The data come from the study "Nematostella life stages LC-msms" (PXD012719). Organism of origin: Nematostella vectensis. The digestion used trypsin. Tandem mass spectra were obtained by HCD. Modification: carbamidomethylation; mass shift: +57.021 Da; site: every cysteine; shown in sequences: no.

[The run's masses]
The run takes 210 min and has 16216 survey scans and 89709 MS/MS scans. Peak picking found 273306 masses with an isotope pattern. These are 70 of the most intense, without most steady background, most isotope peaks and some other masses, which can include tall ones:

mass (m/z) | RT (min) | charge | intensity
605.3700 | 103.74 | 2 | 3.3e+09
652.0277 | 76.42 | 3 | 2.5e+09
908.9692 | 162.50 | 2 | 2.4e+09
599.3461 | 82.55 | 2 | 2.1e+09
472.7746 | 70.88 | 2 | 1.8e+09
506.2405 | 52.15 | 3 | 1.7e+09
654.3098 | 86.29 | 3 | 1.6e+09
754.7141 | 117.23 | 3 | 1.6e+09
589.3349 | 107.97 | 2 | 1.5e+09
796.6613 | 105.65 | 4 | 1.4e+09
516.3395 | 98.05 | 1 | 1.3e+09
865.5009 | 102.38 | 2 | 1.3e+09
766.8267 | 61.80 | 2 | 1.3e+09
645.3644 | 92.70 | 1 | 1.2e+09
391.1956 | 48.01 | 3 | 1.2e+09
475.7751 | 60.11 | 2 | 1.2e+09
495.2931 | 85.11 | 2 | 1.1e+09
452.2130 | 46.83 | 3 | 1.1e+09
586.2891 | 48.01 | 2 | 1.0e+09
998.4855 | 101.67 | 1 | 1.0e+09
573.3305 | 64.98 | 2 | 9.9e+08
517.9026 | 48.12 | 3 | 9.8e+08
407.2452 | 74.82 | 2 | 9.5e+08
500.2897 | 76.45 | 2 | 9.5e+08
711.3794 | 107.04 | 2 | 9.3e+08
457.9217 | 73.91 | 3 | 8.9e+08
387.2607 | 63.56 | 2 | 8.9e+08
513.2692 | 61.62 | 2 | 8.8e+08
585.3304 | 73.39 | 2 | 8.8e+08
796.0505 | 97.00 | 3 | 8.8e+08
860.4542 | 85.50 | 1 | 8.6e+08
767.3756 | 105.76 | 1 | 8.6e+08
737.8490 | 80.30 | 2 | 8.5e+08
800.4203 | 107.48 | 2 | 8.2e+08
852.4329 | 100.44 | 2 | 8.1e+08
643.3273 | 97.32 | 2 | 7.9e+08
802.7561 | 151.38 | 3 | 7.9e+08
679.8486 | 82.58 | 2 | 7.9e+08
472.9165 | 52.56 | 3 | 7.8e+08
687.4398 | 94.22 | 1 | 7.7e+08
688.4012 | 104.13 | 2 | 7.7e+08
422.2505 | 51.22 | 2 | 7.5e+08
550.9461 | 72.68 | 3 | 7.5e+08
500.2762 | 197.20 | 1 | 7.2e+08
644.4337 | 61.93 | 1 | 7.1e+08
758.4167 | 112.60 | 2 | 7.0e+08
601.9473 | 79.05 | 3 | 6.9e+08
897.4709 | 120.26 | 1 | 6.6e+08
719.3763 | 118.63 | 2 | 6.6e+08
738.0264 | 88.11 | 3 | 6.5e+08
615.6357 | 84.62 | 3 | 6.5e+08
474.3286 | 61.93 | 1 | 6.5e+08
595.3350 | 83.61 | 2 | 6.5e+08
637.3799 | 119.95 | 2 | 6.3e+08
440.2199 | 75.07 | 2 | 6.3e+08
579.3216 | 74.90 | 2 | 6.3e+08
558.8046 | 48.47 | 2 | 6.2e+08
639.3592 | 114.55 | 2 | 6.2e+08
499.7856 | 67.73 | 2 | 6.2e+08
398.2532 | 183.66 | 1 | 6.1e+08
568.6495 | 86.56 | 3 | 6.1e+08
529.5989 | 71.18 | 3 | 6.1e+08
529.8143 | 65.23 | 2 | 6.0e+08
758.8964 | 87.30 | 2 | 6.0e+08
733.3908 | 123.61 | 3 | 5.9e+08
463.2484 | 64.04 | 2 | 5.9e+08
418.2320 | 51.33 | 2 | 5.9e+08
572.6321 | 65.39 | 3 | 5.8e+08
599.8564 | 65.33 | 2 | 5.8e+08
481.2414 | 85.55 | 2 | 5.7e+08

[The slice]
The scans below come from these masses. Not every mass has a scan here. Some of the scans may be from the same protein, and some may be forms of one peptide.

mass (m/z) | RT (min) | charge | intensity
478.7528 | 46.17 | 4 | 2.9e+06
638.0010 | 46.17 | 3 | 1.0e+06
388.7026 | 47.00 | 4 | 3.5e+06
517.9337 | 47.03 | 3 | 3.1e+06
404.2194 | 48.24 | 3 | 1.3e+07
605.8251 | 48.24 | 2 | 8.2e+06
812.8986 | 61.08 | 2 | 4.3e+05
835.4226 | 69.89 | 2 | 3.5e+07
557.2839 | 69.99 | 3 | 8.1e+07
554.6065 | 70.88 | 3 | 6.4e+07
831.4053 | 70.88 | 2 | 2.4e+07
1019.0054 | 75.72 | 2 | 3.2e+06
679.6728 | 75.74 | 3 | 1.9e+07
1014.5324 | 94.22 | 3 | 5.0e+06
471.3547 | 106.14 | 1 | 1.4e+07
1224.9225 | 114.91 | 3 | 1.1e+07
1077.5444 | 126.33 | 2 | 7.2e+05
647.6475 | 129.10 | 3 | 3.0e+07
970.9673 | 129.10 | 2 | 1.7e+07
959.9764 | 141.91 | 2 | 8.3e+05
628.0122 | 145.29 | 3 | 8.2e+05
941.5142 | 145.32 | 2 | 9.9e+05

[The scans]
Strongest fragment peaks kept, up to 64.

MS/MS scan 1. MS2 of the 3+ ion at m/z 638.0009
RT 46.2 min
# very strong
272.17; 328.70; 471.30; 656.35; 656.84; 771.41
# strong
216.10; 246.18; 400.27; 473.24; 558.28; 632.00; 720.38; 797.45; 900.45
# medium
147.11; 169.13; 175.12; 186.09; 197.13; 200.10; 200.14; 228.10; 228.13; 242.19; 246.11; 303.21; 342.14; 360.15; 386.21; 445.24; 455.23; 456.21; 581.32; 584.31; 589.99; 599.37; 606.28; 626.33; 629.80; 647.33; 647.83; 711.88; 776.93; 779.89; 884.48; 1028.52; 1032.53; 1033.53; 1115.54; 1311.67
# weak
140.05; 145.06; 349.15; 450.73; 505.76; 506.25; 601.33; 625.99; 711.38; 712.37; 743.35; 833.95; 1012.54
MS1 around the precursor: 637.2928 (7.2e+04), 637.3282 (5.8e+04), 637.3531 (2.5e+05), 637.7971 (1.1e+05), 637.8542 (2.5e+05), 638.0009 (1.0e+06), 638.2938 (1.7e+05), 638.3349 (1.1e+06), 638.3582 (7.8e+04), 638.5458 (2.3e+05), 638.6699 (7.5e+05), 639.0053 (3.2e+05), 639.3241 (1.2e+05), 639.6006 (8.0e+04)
Ions assigned: y1+ +R = 175.12, y2+ +P = 272.17, y3+ +K = 400.27, y4+ +A = 471.30, y5+ +Q = 599.37, y6++ +G = 328.70, y7+ +D = 771.41, y7++ = 386.21, y8+ +E = 900.45, y8++ = 450.73, y9+ +Q = 1028.52, y10+ +S = 1115.54, y10++ = 558.28, y12+ +PV = 1311.67, y13++ +K = 720.38, y14++ +L = 776.93, y15++ +N = 833.95, y16+++ +T = 589.99, b2+ +SG = 145.06, b3+ +T = 246.11, b4+ +N = 360.15, b5+ +L = 473.24, b6+ +K = 601.33, b8+ +PV = 797.45, b9+ +S = 884.48, b10+ +Q = 1012.54, y9-H2O++ = 505.76, y9-NH3++ = 506.25, y12-H2O++ = 647.33, y12-NH3++ = 647.83, y13-H2O++ = 711.38, y13-NH3++ = 711.88, b3-H2O+ = 228.10, b4-H2O+ = 342.14, b5-H2O+ = 455.23, b5-NH3+ = 456.21, b6-NH3+ = 584.31, a5+ = 445.24, prec-H2O+++ = 632.00, internal PV-CO = 169.13, internal GQ = 186.09, internal PV = 197.13, internal QA = 200.10, internal AK = 200.14, internal TN = 216.10, internal NL = 228.13, internal LK = 242.19
ID: SGTNLKPVSQEDGQAKPR
Confidence: near certain, 99%
Protein: Wiskott-Aldrich syndrome protein (NEMVEDRAFT_v1g241376, A7RXK9)

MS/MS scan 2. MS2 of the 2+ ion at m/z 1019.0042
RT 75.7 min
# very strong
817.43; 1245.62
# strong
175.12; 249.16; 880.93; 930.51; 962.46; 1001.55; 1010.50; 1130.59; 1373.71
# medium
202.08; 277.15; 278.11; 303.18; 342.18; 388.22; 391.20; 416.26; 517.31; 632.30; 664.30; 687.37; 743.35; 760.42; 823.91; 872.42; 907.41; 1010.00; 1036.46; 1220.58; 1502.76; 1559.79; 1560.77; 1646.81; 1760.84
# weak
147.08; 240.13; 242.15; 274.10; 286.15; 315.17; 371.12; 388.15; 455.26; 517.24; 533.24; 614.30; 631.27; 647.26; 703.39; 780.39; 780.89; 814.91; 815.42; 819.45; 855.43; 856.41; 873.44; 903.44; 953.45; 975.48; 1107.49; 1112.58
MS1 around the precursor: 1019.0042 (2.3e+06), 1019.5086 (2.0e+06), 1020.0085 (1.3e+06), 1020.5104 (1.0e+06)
Ions assigned: y1+ +R = 175.12, y2+ +Q = 303.18, y3+ +I = 416.26, y4+ +T = 517.31, y5+ +W = 703.39, y7+ +GG = 817.43, y8+ +L = 930.51, y9+ +A = 1001.55, y10+ +E = 1130.59, y11+ +D = 1245.62, y12+ +K = 1373.71, y12++ = 687.37, y13+ +E = 1502.76, y14+ +G = 1559.79, y14++ = 780.39, y15+ +S = 1646.81, y15++ = 823.91, y16+ +N = 1760.84, y16++ = 880.93, y17++ +Y = 962.46, b2+ +IY = 277.15, b3+ +N = 391.20, b6+ +SGE = 664.30, b8+ +KD = 907.41, b9+ +E = 1036.46, b10+ +A = 1107.49, b11+ +L = 1220.58, y2-NH3+ = 286.15, y10-H2O+ = 1112.58, y15-H2O++ = 814.91, y16-NH3++ = 872.42, y17-H2O++ = 953.45, b5-H2O+ = 517.24, b6-NH3+ = 647.26, a2+ = 249.16, prec-H2O++ = 1010.00, prec-NH3++ = 1010.50, internal NS = 202.08, internal IQ = 242.15, internal SGE = 274.10, internal YN = 278.11, internal GEK = 315.17, internal NSGE = 388.15, y14++ iso1 = 780.89
ID: IYNSGEKDEALGGWTIQR
Confidence: near certain, 99%
Protein: Lamin (NEMVEDRAFT_v1g170348, A7SGD1)

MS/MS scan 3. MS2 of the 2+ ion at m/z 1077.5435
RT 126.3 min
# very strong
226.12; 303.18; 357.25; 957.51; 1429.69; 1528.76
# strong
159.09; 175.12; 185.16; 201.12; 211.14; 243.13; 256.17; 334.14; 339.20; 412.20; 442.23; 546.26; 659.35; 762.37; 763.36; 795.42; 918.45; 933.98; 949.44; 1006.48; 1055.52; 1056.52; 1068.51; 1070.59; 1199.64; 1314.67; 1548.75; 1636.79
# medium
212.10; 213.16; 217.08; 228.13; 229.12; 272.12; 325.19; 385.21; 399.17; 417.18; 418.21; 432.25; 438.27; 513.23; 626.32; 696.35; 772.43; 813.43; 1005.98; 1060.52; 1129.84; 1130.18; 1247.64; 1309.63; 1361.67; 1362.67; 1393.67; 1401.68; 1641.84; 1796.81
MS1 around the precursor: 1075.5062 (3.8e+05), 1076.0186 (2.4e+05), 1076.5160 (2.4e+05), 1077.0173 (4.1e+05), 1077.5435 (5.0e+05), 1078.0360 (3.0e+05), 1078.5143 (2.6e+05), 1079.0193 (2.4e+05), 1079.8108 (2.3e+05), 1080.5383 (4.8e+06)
Ions assigned: y1+ +R = 175.12, y2+ +Q = 303.18, y3+ +D = 418.21, y4+ +Q = 546.26, y5+ +L = 659.35, y6+ +I = 772.43, y8+ +GQ = 957.51, y9+ +L = 1070.59, y10+ +E = 1199.64, y11+ +D = 1314.67, y12+ +D = 1429.69, y13+ +V = 1528.76, y14+ +I = 1641.84, y16++ +PQ = 933.98, b2+ +TD = 217.08, b5+ +APQ = 513.23, b6+ +I = 626.32, internal PQI = 339.20, internal PQIV = 438.27
ID: TDAPQIVDDELGQILQDQR
Confidence: very likely, 90%
Protein: Dynein regulatory complex protein 9 (NEMVEDRAFT_v1g167758, A7S8J6)

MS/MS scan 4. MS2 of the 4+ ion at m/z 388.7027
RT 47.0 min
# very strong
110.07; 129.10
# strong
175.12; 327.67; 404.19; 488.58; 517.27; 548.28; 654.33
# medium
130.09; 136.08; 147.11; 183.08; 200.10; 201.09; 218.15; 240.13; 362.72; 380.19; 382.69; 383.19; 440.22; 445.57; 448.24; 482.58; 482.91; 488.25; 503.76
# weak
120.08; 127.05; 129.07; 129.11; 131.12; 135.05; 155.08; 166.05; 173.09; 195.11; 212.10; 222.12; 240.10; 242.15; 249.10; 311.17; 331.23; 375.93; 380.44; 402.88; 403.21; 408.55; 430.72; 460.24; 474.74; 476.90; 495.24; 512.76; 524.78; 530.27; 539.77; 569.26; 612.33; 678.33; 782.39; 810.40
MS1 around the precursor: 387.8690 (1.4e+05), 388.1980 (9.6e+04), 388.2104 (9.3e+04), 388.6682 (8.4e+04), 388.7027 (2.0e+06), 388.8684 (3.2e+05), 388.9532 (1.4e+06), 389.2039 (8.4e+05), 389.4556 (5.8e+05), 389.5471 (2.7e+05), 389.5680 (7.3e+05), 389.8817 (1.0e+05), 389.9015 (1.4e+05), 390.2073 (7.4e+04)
Ions assigned: y1+ +R = 175.12, y3+ +ND = 404.19, y4+ +L = 517.27, y5+ +H = 654.33, y5++ = 327.67, y6+ +Q = 782.39, y7++ +L = 448.24, y8++ +E = 512.76, y9++ +A = 548.28, y10++ +K = 612.33, y10+++ = 408.55, b2+ +AQ = 200.10, y6-H2O++ = 382.69, y6-NH3++ = 383.19, y8-H2O++ = 503.76, y9-NH3++ = 539.77, b2-NH3+ = 183.08, b4-NH3+ = 440.22, internal AE-CO = 173.09, internal AE = 201.09, internal LQ = 242.15, immonium H = 110.07, immonium R = 129.11
ID: AQEKAELQHLNDR
Confidence: near certain, 99%
Protein: Lamin (NEMVEDRAFT_v1g170348, A7SGD1)

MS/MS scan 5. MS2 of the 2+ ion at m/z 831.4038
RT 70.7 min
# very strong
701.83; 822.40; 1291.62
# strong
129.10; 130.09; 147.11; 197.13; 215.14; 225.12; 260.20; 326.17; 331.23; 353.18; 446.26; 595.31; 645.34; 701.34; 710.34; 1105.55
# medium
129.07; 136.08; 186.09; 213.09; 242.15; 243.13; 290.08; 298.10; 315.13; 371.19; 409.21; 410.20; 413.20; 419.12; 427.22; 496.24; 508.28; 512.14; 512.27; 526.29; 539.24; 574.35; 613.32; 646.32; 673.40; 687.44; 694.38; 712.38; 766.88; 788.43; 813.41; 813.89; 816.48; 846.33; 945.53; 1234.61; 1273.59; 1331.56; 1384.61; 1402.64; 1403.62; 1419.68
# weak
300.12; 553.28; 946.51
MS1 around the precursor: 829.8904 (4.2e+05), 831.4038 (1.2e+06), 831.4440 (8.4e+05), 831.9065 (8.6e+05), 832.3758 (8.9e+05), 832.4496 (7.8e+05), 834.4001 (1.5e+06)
Ions assigned: y1+ +K = 147.11, y2+ +L = 260.20, y3+ +A = 331.23, y4+ +D = 446.26, y5+ +K = 574.35, y6+ +L = 687.44, y7+ +E = 816.48, y8+ +E = 945.53, y9+ +C = 1105.55, y9++ = 553.28, y10+ +E = 1234.61, y11+ +G = 1291.62, y11++ = 646.32, y12+ +Q = 1419.68, y12++ = 710.34, y13++ +L = 766.88, b2+ +EL = 243.13, b3+ +Q = 371.19, b7+ = 846.33, b11+ = 1331.56, y1-H2O+ = 129.10, y1-NH3+ = 130.09, y12-H2O++ = 701.34, y12-NH3++ = 701.83, b2-H2O+ = 225.12, b3-H2O+ = 353.18, b4-H2O+ = 410.20, b5-H2O+ = 539.24, b12-H2O+ = 1384.61, a2+ = 215.14, prec-H2O++ = 822.40, internal QG = 186.09, internal LQ = 242.15, internal EC = 290.08, internal QGE = 315.13, internal ECE = 419.12
ID: ELQGECEELKDALK
Confidence: near certain, 99%
Protein: Lamin (NEMVEDRAFT_v1g170348, A7SGD1)

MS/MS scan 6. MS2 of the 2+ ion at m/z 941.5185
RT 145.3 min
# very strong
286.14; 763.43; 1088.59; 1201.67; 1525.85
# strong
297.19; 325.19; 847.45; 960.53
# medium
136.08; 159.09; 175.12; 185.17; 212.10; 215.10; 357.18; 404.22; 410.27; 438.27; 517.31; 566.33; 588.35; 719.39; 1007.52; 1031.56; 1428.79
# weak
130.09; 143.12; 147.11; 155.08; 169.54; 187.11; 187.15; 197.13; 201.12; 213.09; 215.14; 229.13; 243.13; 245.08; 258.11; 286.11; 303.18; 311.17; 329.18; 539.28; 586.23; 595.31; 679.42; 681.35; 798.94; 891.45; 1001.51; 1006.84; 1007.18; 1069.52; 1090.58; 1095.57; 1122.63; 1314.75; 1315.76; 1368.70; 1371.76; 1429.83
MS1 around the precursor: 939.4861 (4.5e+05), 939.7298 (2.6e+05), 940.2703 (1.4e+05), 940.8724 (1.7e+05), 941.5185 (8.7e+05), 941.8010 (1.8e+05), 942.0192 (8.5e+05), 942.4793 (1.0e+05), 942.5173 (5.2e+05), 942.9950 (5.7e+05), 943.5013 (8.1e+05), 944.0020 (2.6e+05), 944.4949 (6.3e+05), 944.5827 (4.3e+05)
Ions assigned: y1+ +R = 175.12, y2+ +Q = 303.18, y3+ +T = 404.22, y4+ +L = 517.31, y5+ +A = 588.35, y6+ +M = 719.39, y7+ +Q = 847.45, y8+ +L = 960.53, y9+ +A = 1031.56, y10+ +G = 1088.59, y11+ +L = 1201.67, y12+ +I = 1314.75, y13+ +G = 1371.76, y14+ +G = 1428.79, y15+ +P = 1525.85, y15++ = 763.43, y16++ +A = 798.94, b2+ +VD = 215.10, b3+ +A = 286.14, b4+ +A = 357.18, b8+ = 681.35, a2+ = 187.11, a4+ = 329.18, internal PG = 155.08, internal LT-CO = 187.15, internal LT-H2O = 197.13, internal PGG = 212.10, internal LT = 215.14, internal DAA = 258.11, internal PGGI = 325.19, internal PGGIL = 438.27, y12+ iso1 = 1315.76
ID: VDAAPGGILGALQMALTQR
Confidence: near certain, 99%
Protein: Wiskott-Aldrich syndrome protein (NEMVEDRAFT_v1g241376, A7RXK9)

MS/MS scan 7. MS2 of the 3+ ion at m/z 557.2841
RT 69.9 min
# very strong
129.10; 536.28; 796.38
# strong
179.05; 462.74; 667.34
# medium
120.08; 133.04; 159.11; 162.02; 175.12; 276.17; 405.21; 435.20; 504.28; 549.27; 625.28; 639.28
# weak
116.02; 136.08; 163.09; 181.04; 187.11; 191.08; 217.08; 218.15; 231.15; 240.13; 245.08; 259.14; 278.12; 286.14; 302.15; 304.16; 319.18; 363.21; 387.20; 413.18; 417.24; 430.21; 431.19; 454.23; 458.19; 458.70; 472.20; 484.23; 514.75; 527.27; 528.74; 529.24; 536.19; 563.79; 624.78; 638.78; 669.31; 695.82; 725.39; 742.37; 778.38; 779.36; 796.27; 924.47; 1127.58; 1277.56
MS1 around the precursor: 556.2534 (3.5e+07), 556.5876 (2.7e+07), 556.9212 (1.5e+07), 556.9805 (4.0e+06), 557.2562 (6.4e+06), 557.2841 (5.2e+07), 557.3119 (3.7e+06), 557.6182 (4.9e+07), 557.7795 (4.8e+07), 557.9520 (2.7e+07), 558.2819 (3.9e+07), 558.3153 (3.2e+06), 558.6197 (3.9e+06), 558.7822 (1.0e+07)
Ions assigned: y2+ +AK = 218.15, y6+ = 725.39, y10++ = 563.79, y13++ +DEL = 742.37, b2+ +SV = 187.11, y1-H2O+ = 129.10, a2+ = 159.11
ID: SVDELSSQVHQLEAK
Confidence: very likely, 90%
Protein: Lamin (NEMVEDRAFT_v1g170348, A7SGD1)

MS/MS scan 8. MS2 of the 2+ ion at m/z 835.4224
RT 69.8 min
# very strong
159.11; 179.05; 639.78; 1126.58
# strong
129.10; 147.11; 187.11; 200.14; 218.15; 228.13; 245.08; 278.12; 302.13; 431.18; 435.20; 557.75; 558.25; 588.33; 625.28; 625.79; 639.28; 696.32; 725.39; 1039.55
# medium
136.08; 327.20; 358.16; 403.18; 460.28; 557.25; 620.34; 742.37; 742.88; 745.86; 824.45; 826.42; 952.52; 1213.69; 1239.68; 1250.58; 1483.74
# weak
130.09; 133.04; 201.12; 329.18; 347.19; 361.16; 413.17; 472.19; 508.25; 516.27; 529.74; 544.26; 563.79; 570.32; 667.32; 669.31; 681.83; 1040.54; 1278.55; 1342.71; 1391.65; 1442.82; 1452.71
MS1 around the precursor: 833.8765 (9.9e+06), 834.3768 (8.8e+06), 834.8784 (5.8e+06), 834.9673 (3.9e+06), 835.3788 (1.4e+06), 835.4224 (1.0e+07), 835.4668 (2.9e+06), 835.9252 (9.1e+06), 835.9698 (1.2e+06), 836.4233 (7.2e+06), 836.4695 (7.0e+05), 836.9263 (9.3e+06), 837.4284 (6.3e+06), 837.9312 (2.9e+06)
The same neutral mass as scan 7, in a different charge state and at about the same time. Shared peaks include that scan's b2+, y2+, y6+, y10++ and y13++.
Ions assigned: y1+ +K = 147.11, y2+ +A = 218.15, y3+ +E = 347.19, y4+ +L = 460.28, y5+ +Q = 588.33, y6+ +H = 725.39, y7+ +V = 824.45, y8+ +Q = 952.52, y9+ +S = 1039.55, y10+ +S = 1126.58, y10++ = 563.79, y11+ +L = 1239.68, y11++ = 620.34, y13+ +DE = 1483.74, y13++ = 742.37, b2+ +SV = 187.11, b3+ +D = 302.13, b4+ +E = 431.18, b5+ +L = 544.26, b13+ = 1452.71, y1-H2O+ = 129.10, y1-NH3+ = 130.09, y2-H2O+ = 200.14, y2-NH3+ = 201.12, y3-H2O+ = 329.18, y5-H2O+ = 570.32, b4-H2O+ = 413.17, a2+ = 159.11, a4+ = 403.18, a5+ = 516.27, prec-H2O++ = 826.42, internal QV = 228.13, internal DE = 245.08, internal DEL = 358.16, internal HQLE = 508.25, y13++ iso1 = 742.88
ID: SVDELSSQVHQLEAK
Confidence: near certain, 99%
Protein: Lamin (NEMVEDRAFT_v1g170348, A7SGD1)

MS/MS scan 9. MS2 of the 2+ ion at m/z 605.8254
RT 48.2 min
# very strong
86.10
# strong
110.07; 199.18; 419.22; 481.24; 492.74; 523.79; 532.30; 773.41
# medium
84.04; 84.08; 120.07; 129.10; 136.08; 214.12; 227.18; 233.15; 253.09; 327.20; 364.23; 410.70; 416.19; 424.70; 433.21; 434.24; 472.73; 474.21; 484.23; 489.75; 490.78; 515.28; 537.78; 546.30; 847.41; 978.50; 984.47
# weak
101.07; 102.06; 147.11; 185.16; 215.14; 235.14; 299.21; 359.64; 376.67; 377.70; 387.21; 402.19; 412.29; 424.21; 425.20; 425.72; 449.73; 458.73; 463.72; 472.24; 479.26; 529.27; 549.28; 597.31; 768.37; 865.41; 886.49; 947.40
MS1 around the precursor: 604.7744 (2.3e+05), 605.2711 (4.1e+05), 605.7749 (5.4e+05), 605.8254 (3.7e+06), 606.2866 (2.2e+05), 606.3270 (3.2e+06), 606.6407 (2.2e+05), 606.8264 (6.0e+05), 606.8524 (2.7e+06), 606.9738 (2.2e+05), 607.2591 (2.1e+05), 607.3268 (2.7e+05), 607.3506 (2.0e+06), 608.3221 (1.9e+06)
Ions assigned: y1+ +T = 120.07, y2+ +L = 233.15, y7+ = 847.41, y7++ = 424.21, y8+ +H = 984.47, y8++ = 492.74, y9++ +L = 549.28, b2+ +LL = 227.18, b3+ +H = 364.23, b4+ +D = 479.26, b7++ +KEN = 425.72, b8+ +Q = 978.50, b8++ = 489.75, b9++ +L = 546.30, y1-H2O+ = 102.06, y2-H2O+ = 215.14, y8-NH3++ = 484.23, b8-NH3++ = 481.24, b9-NH3++ = 537.78, a2+ = 199.18, prec-NH3++ = 597.31, internal HD = 253.09, immonium E-H2O = 84.04, immonium K-NH3 = 84.08, immonium L/I = 86.10, immonium Q = 101.07, immonium H = 110.07
ID: LLHDKENQLT
Confidence: near certain, 99%
Protein: Lamin (NEMVEDRAFT_v1g170348, A7SGD1)

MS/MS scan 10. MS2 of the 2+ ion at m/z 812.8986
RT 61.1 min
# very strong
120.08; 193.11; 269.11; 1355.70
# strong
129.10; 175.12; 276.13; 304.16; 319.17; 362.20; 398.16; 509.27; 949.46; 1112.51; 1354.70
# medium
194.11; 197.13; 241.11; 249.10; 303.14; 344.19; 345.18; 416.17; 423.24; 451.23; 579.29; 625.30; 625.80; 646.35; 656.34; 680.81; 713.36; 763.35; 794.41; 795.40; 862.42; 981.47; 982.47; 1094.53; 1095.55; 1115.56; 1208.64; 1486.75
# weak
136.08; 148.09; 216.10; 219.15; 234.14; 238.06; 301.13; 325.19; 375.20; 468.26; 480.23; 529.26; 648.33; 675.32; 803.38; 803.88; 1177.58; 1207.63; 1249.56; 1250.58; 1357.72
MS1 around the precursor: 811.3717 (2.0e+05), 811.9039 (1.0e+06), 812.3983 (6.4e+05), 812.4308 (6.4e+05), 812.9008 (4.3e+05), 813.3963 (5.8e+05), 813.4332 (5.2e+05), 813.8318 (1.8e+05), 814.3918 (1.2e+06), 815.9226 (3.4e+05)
Ions assigned: y1+ +R = 175.12, y3+ +SG = 319.17, y6+ +VID = 646.35, y8+ +TD = 862.42, y9+ +S = 949.46, y10+ +Y = 1112.51, y11+ +H = 1249.56, y11++ = 625.30, b3+ +VFQ = 375.20, b5+ +HY = 675.32, y12-NH3++ = 680.81, a2+ = 219.15, prec-H2O++ = 803.38, prec-NH3++ = 803.88, immonium F = 120.08, immonium Y = 136.08, y11++ iso1 = 625.80, y11+ iso1 = 1250.58
ID: VFQHYSTDVIDSGR picked at isotope +1
Confidence: very likely, 90%
Protein: Lamin (NEMVEDRAFT_v1g170348, A7SGD1)

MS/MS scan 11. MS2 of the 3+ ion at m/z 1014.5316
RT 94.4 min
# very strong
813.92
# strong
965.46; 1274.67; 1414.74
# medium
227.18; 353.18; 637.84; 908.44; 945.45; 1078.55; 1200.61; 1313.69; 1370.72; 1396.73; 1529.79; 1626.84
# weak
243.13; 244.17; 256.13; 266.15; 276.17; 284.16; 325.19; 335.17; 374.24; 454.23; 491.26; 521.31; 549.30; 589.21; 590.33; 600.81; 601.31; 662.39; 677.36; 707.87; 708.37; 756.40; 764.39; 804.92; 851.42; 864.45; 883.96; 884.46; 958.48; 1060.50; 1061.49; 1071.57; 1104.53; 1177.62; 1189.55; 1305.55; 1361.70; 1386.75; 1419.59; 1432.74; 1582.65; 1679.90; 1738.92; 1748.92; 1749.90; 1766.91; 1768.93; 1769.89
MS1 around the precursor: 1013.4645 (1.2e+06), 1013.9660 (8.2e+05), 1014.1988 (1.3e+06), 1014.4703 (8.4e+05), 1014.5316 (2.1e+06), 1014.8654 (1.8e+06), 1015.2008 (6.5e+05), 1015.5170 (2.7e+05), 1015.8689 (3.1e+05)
Ions assigned: y2+ +TR = 276.17, y4+ +SQ = 491.26, y5+ +V = 590.33, y6+ +S = 677.36, y7+ +S = 764.39, y8+ +S = 851.42, y9+ +G = 908.44, y10+ +G = 965.46, y11+ +L = 1078.55, y12+ +V = 1177.62, y13+ +P = 1274.67, y13++ = 637.84, y14+ +S = 1361.70, y15+ +A = 1432.74, y16+ +P = 1529.79, y17+ +P = 1626.84, y17++ = 813.92, y18++ +T = 864.45, b2+ +LL = 227.18, b8+ = 958.48, b9+ +L = 1071.57, b10+ +E = 1200.61, b10++ = 600.81, b11+ +I = 1313.69, b12+ +T = 1414.74, b12++ = 707.87, b13++ +P = 756.40, b14++ +P = 804.92, b15+ +A = 1679.90, b16+ +S = 1766.91, b16++ = 883.96, b12-H2O+ = 1396.73, b16-H2O+ = 1748.92, b16-NH3+ = 1749.90, a12+ = 1386.75, a16+ = 1738.92, internal LE = 243.13, internal PAS = 256.13, internal PPA = 266.15, internal SPV = 284.16, internal PPAS = 353.18, internal PPASPV = 549.30, b10++ iso1 = 601.31, b12++ iso1 = 708.37, b16++ iso1 = 884.46
ID: LLESEETRLEITPPASPVLGGSSSVSQTR picked at isotope +1
Confidence: near certain, 99%
Protein: Lamin (NEMVEDRAFT_v1g170348, A7SGD1)

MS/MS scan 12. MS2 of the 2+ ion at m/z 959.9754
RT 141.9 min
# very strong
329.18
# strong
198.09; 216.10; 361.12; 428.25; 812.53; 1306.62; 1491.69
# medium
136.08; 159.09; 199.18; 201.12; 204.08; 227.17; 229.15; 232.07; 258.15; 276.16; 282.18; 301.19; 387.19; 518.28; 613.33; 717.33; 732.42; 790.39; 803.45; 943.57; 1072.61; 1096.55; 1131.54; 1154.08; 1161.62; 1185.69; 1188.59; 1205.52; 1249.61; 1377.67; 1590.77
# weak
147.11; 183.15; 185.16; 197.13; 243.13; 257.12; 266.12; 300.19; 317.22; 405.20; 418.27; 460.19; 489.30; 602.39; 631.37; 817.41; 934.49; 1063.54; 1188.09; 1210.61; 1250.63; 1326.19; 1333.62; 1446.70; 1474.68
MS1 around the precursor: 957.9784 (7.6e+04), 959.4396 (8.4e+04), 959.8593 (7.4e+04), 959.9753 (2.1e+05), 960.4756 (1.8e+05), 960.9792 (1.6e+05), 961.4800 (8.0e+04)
Ions assigned: y1+ +K = 147.11, y2+ +E = 276.16, y3+ +E = 405.20, y4+ +L = 518.28, y5+ +L = 631.37, y6+ +T = 732.42, y7+ +A = 803.45, y8+ +M = 934.49, y9+ +E = 1063.54, y11+ +GE = 1249.61, y12+ +G = 1306.62, y13+ +A = 1377.67, y14+ +N = 1491.69, y15+ +V = 1590.77, b2+ +[+43.0058]-TA = 216.10, b3+ +L = 329.18, b4+ +V = 428.25, b6+ +NA = 613.33, y2-H2O+ = 258.15, y3-H2O+ = 387.19, y14-NH3+ = 1474.68, b2-H2O+ = 198.09, a3+ = 301.19, internal LL-CO = 199.18, internal LL = 227.17, internal LE = 243.13
ID: [+43.0058]-TALVNAGGEEMATLLEEK
Confidence: very likely, 90%
Protein: Lamin (NEMVEDRAFT_v1g170348, A7SGD1)

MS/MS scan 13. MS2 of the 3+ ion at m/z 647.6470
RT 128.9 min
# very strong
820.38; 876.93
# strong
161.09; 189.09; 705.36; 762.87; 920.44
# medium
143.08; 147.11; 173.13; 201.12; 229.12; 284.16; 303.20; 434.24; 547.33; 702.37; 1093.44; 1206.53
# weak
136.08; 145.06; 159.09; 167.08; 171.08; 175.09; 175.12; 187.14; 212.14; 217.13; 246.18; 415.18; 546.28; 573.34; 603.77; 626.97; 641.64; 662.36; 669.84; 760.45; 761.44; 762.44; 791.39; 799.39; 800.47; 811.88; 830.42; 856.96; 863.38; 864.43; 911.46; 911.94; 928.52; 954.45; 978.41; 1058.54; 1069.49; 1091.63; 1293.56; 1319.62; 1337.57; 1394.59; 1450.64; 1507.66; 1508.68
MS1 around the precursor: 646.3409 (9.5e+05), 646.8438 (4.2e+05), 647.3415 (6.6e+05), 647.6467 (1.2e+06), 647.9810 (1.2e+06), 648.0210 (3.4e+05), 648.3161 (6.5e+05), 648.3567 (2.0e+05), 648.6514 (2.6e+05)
Ions assigned: y1+ +K = 147.11, y2+ +V = 246.18, y3+ +G = 303.20, y4+ +M = 434.24, y5+ +L = 547.33, y6+ +D = 662.36, y7+ +E = 791.39, y8+ +Y = 954.45, y9+ +D = 1069.49, y11++ +LR = 669.84, y12++ +A = 705.36, y13++ +D = 762.87, y14++ +D = 820.38, y15++ +I = 876.93, y16++ +S = 920.44, b2+ +TS = 189.09, b12+ = 1394.59, y14-NH3++ = 811.88, y16-NH3++ = 911.94, b2-H2O+ = 171.08, b3-H2O+ = 284.16, a2+ = 161.09, prec-H2O+++ = 641.64, internal SI-CO = 173.13, internal SI = 201.12, internal ID = 229.12, internal IDDA = 415.18, immonium Y = 136.08
ID: TSIDDALRDYEDLMGVK
Confidence: near certain, 99%
Protein: Lamin (NEMVEDRAFT_v1g170348, A7SGD1)

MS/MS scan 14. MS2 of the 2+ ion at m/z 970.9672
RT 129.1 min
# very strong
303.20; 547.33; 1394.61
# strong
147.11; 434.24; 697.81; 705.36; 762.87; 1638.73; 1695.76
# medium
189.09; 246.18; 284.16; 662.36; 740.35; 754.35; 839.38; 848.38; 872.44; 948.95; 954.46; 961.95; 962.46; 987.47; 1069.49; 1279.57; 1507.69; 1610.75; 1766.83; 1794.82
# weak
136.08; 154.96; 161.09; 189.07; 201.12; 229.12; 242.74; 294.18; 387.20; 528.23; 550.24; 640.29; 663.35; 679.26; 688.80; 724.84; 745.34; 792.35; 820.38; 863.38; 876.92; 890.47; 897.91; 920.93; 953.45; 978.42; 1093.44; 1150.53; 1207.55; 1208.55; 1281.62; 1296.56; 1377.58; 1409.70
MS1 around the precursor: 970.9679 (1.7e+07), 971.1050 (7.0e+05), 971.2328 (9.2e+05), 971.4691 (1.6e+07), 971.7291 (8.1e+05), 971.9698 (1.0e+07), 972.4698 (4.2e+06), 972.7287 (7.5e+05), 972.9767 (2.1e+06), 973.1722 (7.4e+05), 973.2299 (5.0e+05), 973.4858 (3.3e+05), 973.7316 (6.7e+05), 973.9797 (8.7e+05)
Same neutral mass as scan 13, at another charge and at about the same time. The peaks in common include scan 13's y5+, y6+, y8+, y9+, y12++, y13++, y14++ and y15++.
Ions assigned: y1+ +K = 147.11, y2+ +V = 246.18, y3+ +G = 303.20, y4+ +M = 434.24, y5+ +L = 547.33, y6+ +D = 662.36, y8+ +YE = 954.46, y9+ +D = 1069.49, y12+ +ALR = 1409.70, y12++ = 705.36, y13++ +D = 762.87, y14++ +D = 820.38, y15++ +I = 876.92, b2+ +TS = 189.09, b8+ = 872.44, b9+ +D = 987.47, b10+ +Y = 1150.53, b11+ +E = 1279.57, b11++ = 640.29, b12+ +D = 1394.61, b12++ = 697.81, b13+ +L = 1507.69, b13++ = 754.35, b14+ +M = 1638.73, b15+ +G = 1695.76, b15++ = 848.38, b16+ +V = 1794.82, b16++ = 897.91, y10-NH3+ = 1208.55, b3-H2O+ = 284.16, b12-NH3+ = 1377.58, b12-H2O++ = 688.80, b13-H2O++ = 745.34, b15-H2O++ = 839.38, a2+ = 161.09, a16+ = 1766.83, prec-H2O++ = 961.95, prec-NH3++ = 962.46, internal MG = 189.07, internal SI = 201.12, internal ID = 229.12, immonium Y = 136.08
ID: TSIDDALRDYEDLMGVK
Confidence: near certain, 99%
Protein: Lamin (NEMVEDRAFT_v1g170348, A7SGD1)

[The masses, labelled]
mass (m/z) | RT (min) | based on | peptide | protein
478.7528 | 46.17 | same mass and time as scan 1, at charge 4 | SGTNLKPVSQEDGQAKPR | Wiskott-Aldrich syndrome protein (A7RXK9)
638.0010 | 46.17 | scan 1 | SGTNLKPVSQEDGQAKPR | Wiskott-Aldrich syndrome protein (A7RXK9)
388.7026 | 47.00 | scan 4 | AQEKAELQHLNDR | Lamin (A7SGD1)
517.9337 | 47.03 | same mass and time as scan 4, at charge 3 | AQEKAELQHLNDR | Lamin (A7SGD1)
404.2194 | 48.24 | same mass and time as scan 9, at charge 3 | LLHDKENQLT | Lamin (A7SGD1)
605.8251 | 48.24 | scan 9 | LLHDKENQLT | Lamin (A7SGD1)
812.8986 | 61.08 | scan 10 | VFQHYSTDVIDSGR picked at isotope +1 | Lamin (A7SGD1)
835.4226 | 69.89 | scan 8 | SVDELSSQVHQLEAK | Lamin (A7SGD1)
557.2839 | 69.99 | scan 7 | SVDELSSQVHQLEAK | Lamin (A7SGD1)
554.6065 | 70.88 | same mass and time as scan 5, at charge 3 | ELQGECEELKDALK | Lamin (A7SGD1)
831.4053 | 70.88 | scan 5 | ELQGECEELKDALK | Lamin (A7SGD1)
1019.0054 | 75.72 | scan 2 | IYNSGEKDEALGGWTIQR | Lamin (A7SGD1)
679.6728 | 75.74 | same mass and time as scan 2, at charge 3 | IYNSGEKDEALGGWTIQR | Lamin (A7SGD1)
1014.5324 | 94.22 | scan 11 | LLESEETRLEITPPASPVLGGSSSVSQTR picked at isotope +1 | Lamin (A7SGD1)
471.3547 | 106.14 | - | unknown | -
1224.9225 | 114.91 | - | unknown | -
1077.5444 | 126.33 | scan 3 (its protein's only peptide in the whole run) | TDAPQIVDDELGQILQDQR | Dynein regulatory complex protein 9 (A7S8J6) (rests on one peptide)
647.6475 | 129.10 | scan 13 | TSIDDALRDYEDLMGVK | Lamin (A7SGD1)
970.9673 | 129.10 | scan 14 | TSIDDALRDYEDLMGVK | Lamin (A7SGD1)
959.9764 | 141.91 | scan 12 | [+43.0058]-TALVNAGGEEMATLLEEK | Lamin (A7SGD1)
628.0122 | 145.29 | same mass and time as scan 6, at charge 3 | VDAAPGGILGALQMALTQR | Wiskott-Aldrich syndrome protein (A7RXK9)
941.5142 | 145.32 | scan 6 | VDAAPGGILGALQMALTQR | Wiskott-Aldrich syndrome protein (A7RXK9)

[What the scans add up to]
- Scans 1 and 6: 2 peptides of Wiskott-Aldrich syndrome protein (NEMVEDRAFT_v1g241376, A7RXK9). These scans cover residues 472-508 of its 534 residues.
- Scans 2, 4, 5, 7, 8, 9, 10, 11, 12, 13 and 14: 9 peptides of Lamin (NEMVEDRAFT_v1g170348, A7SGD1). These scans cover residues 38-50, 149-158, 173-186, 310-324, 362-378, 391-419, 458-475 and 532-563 of its 580 residues.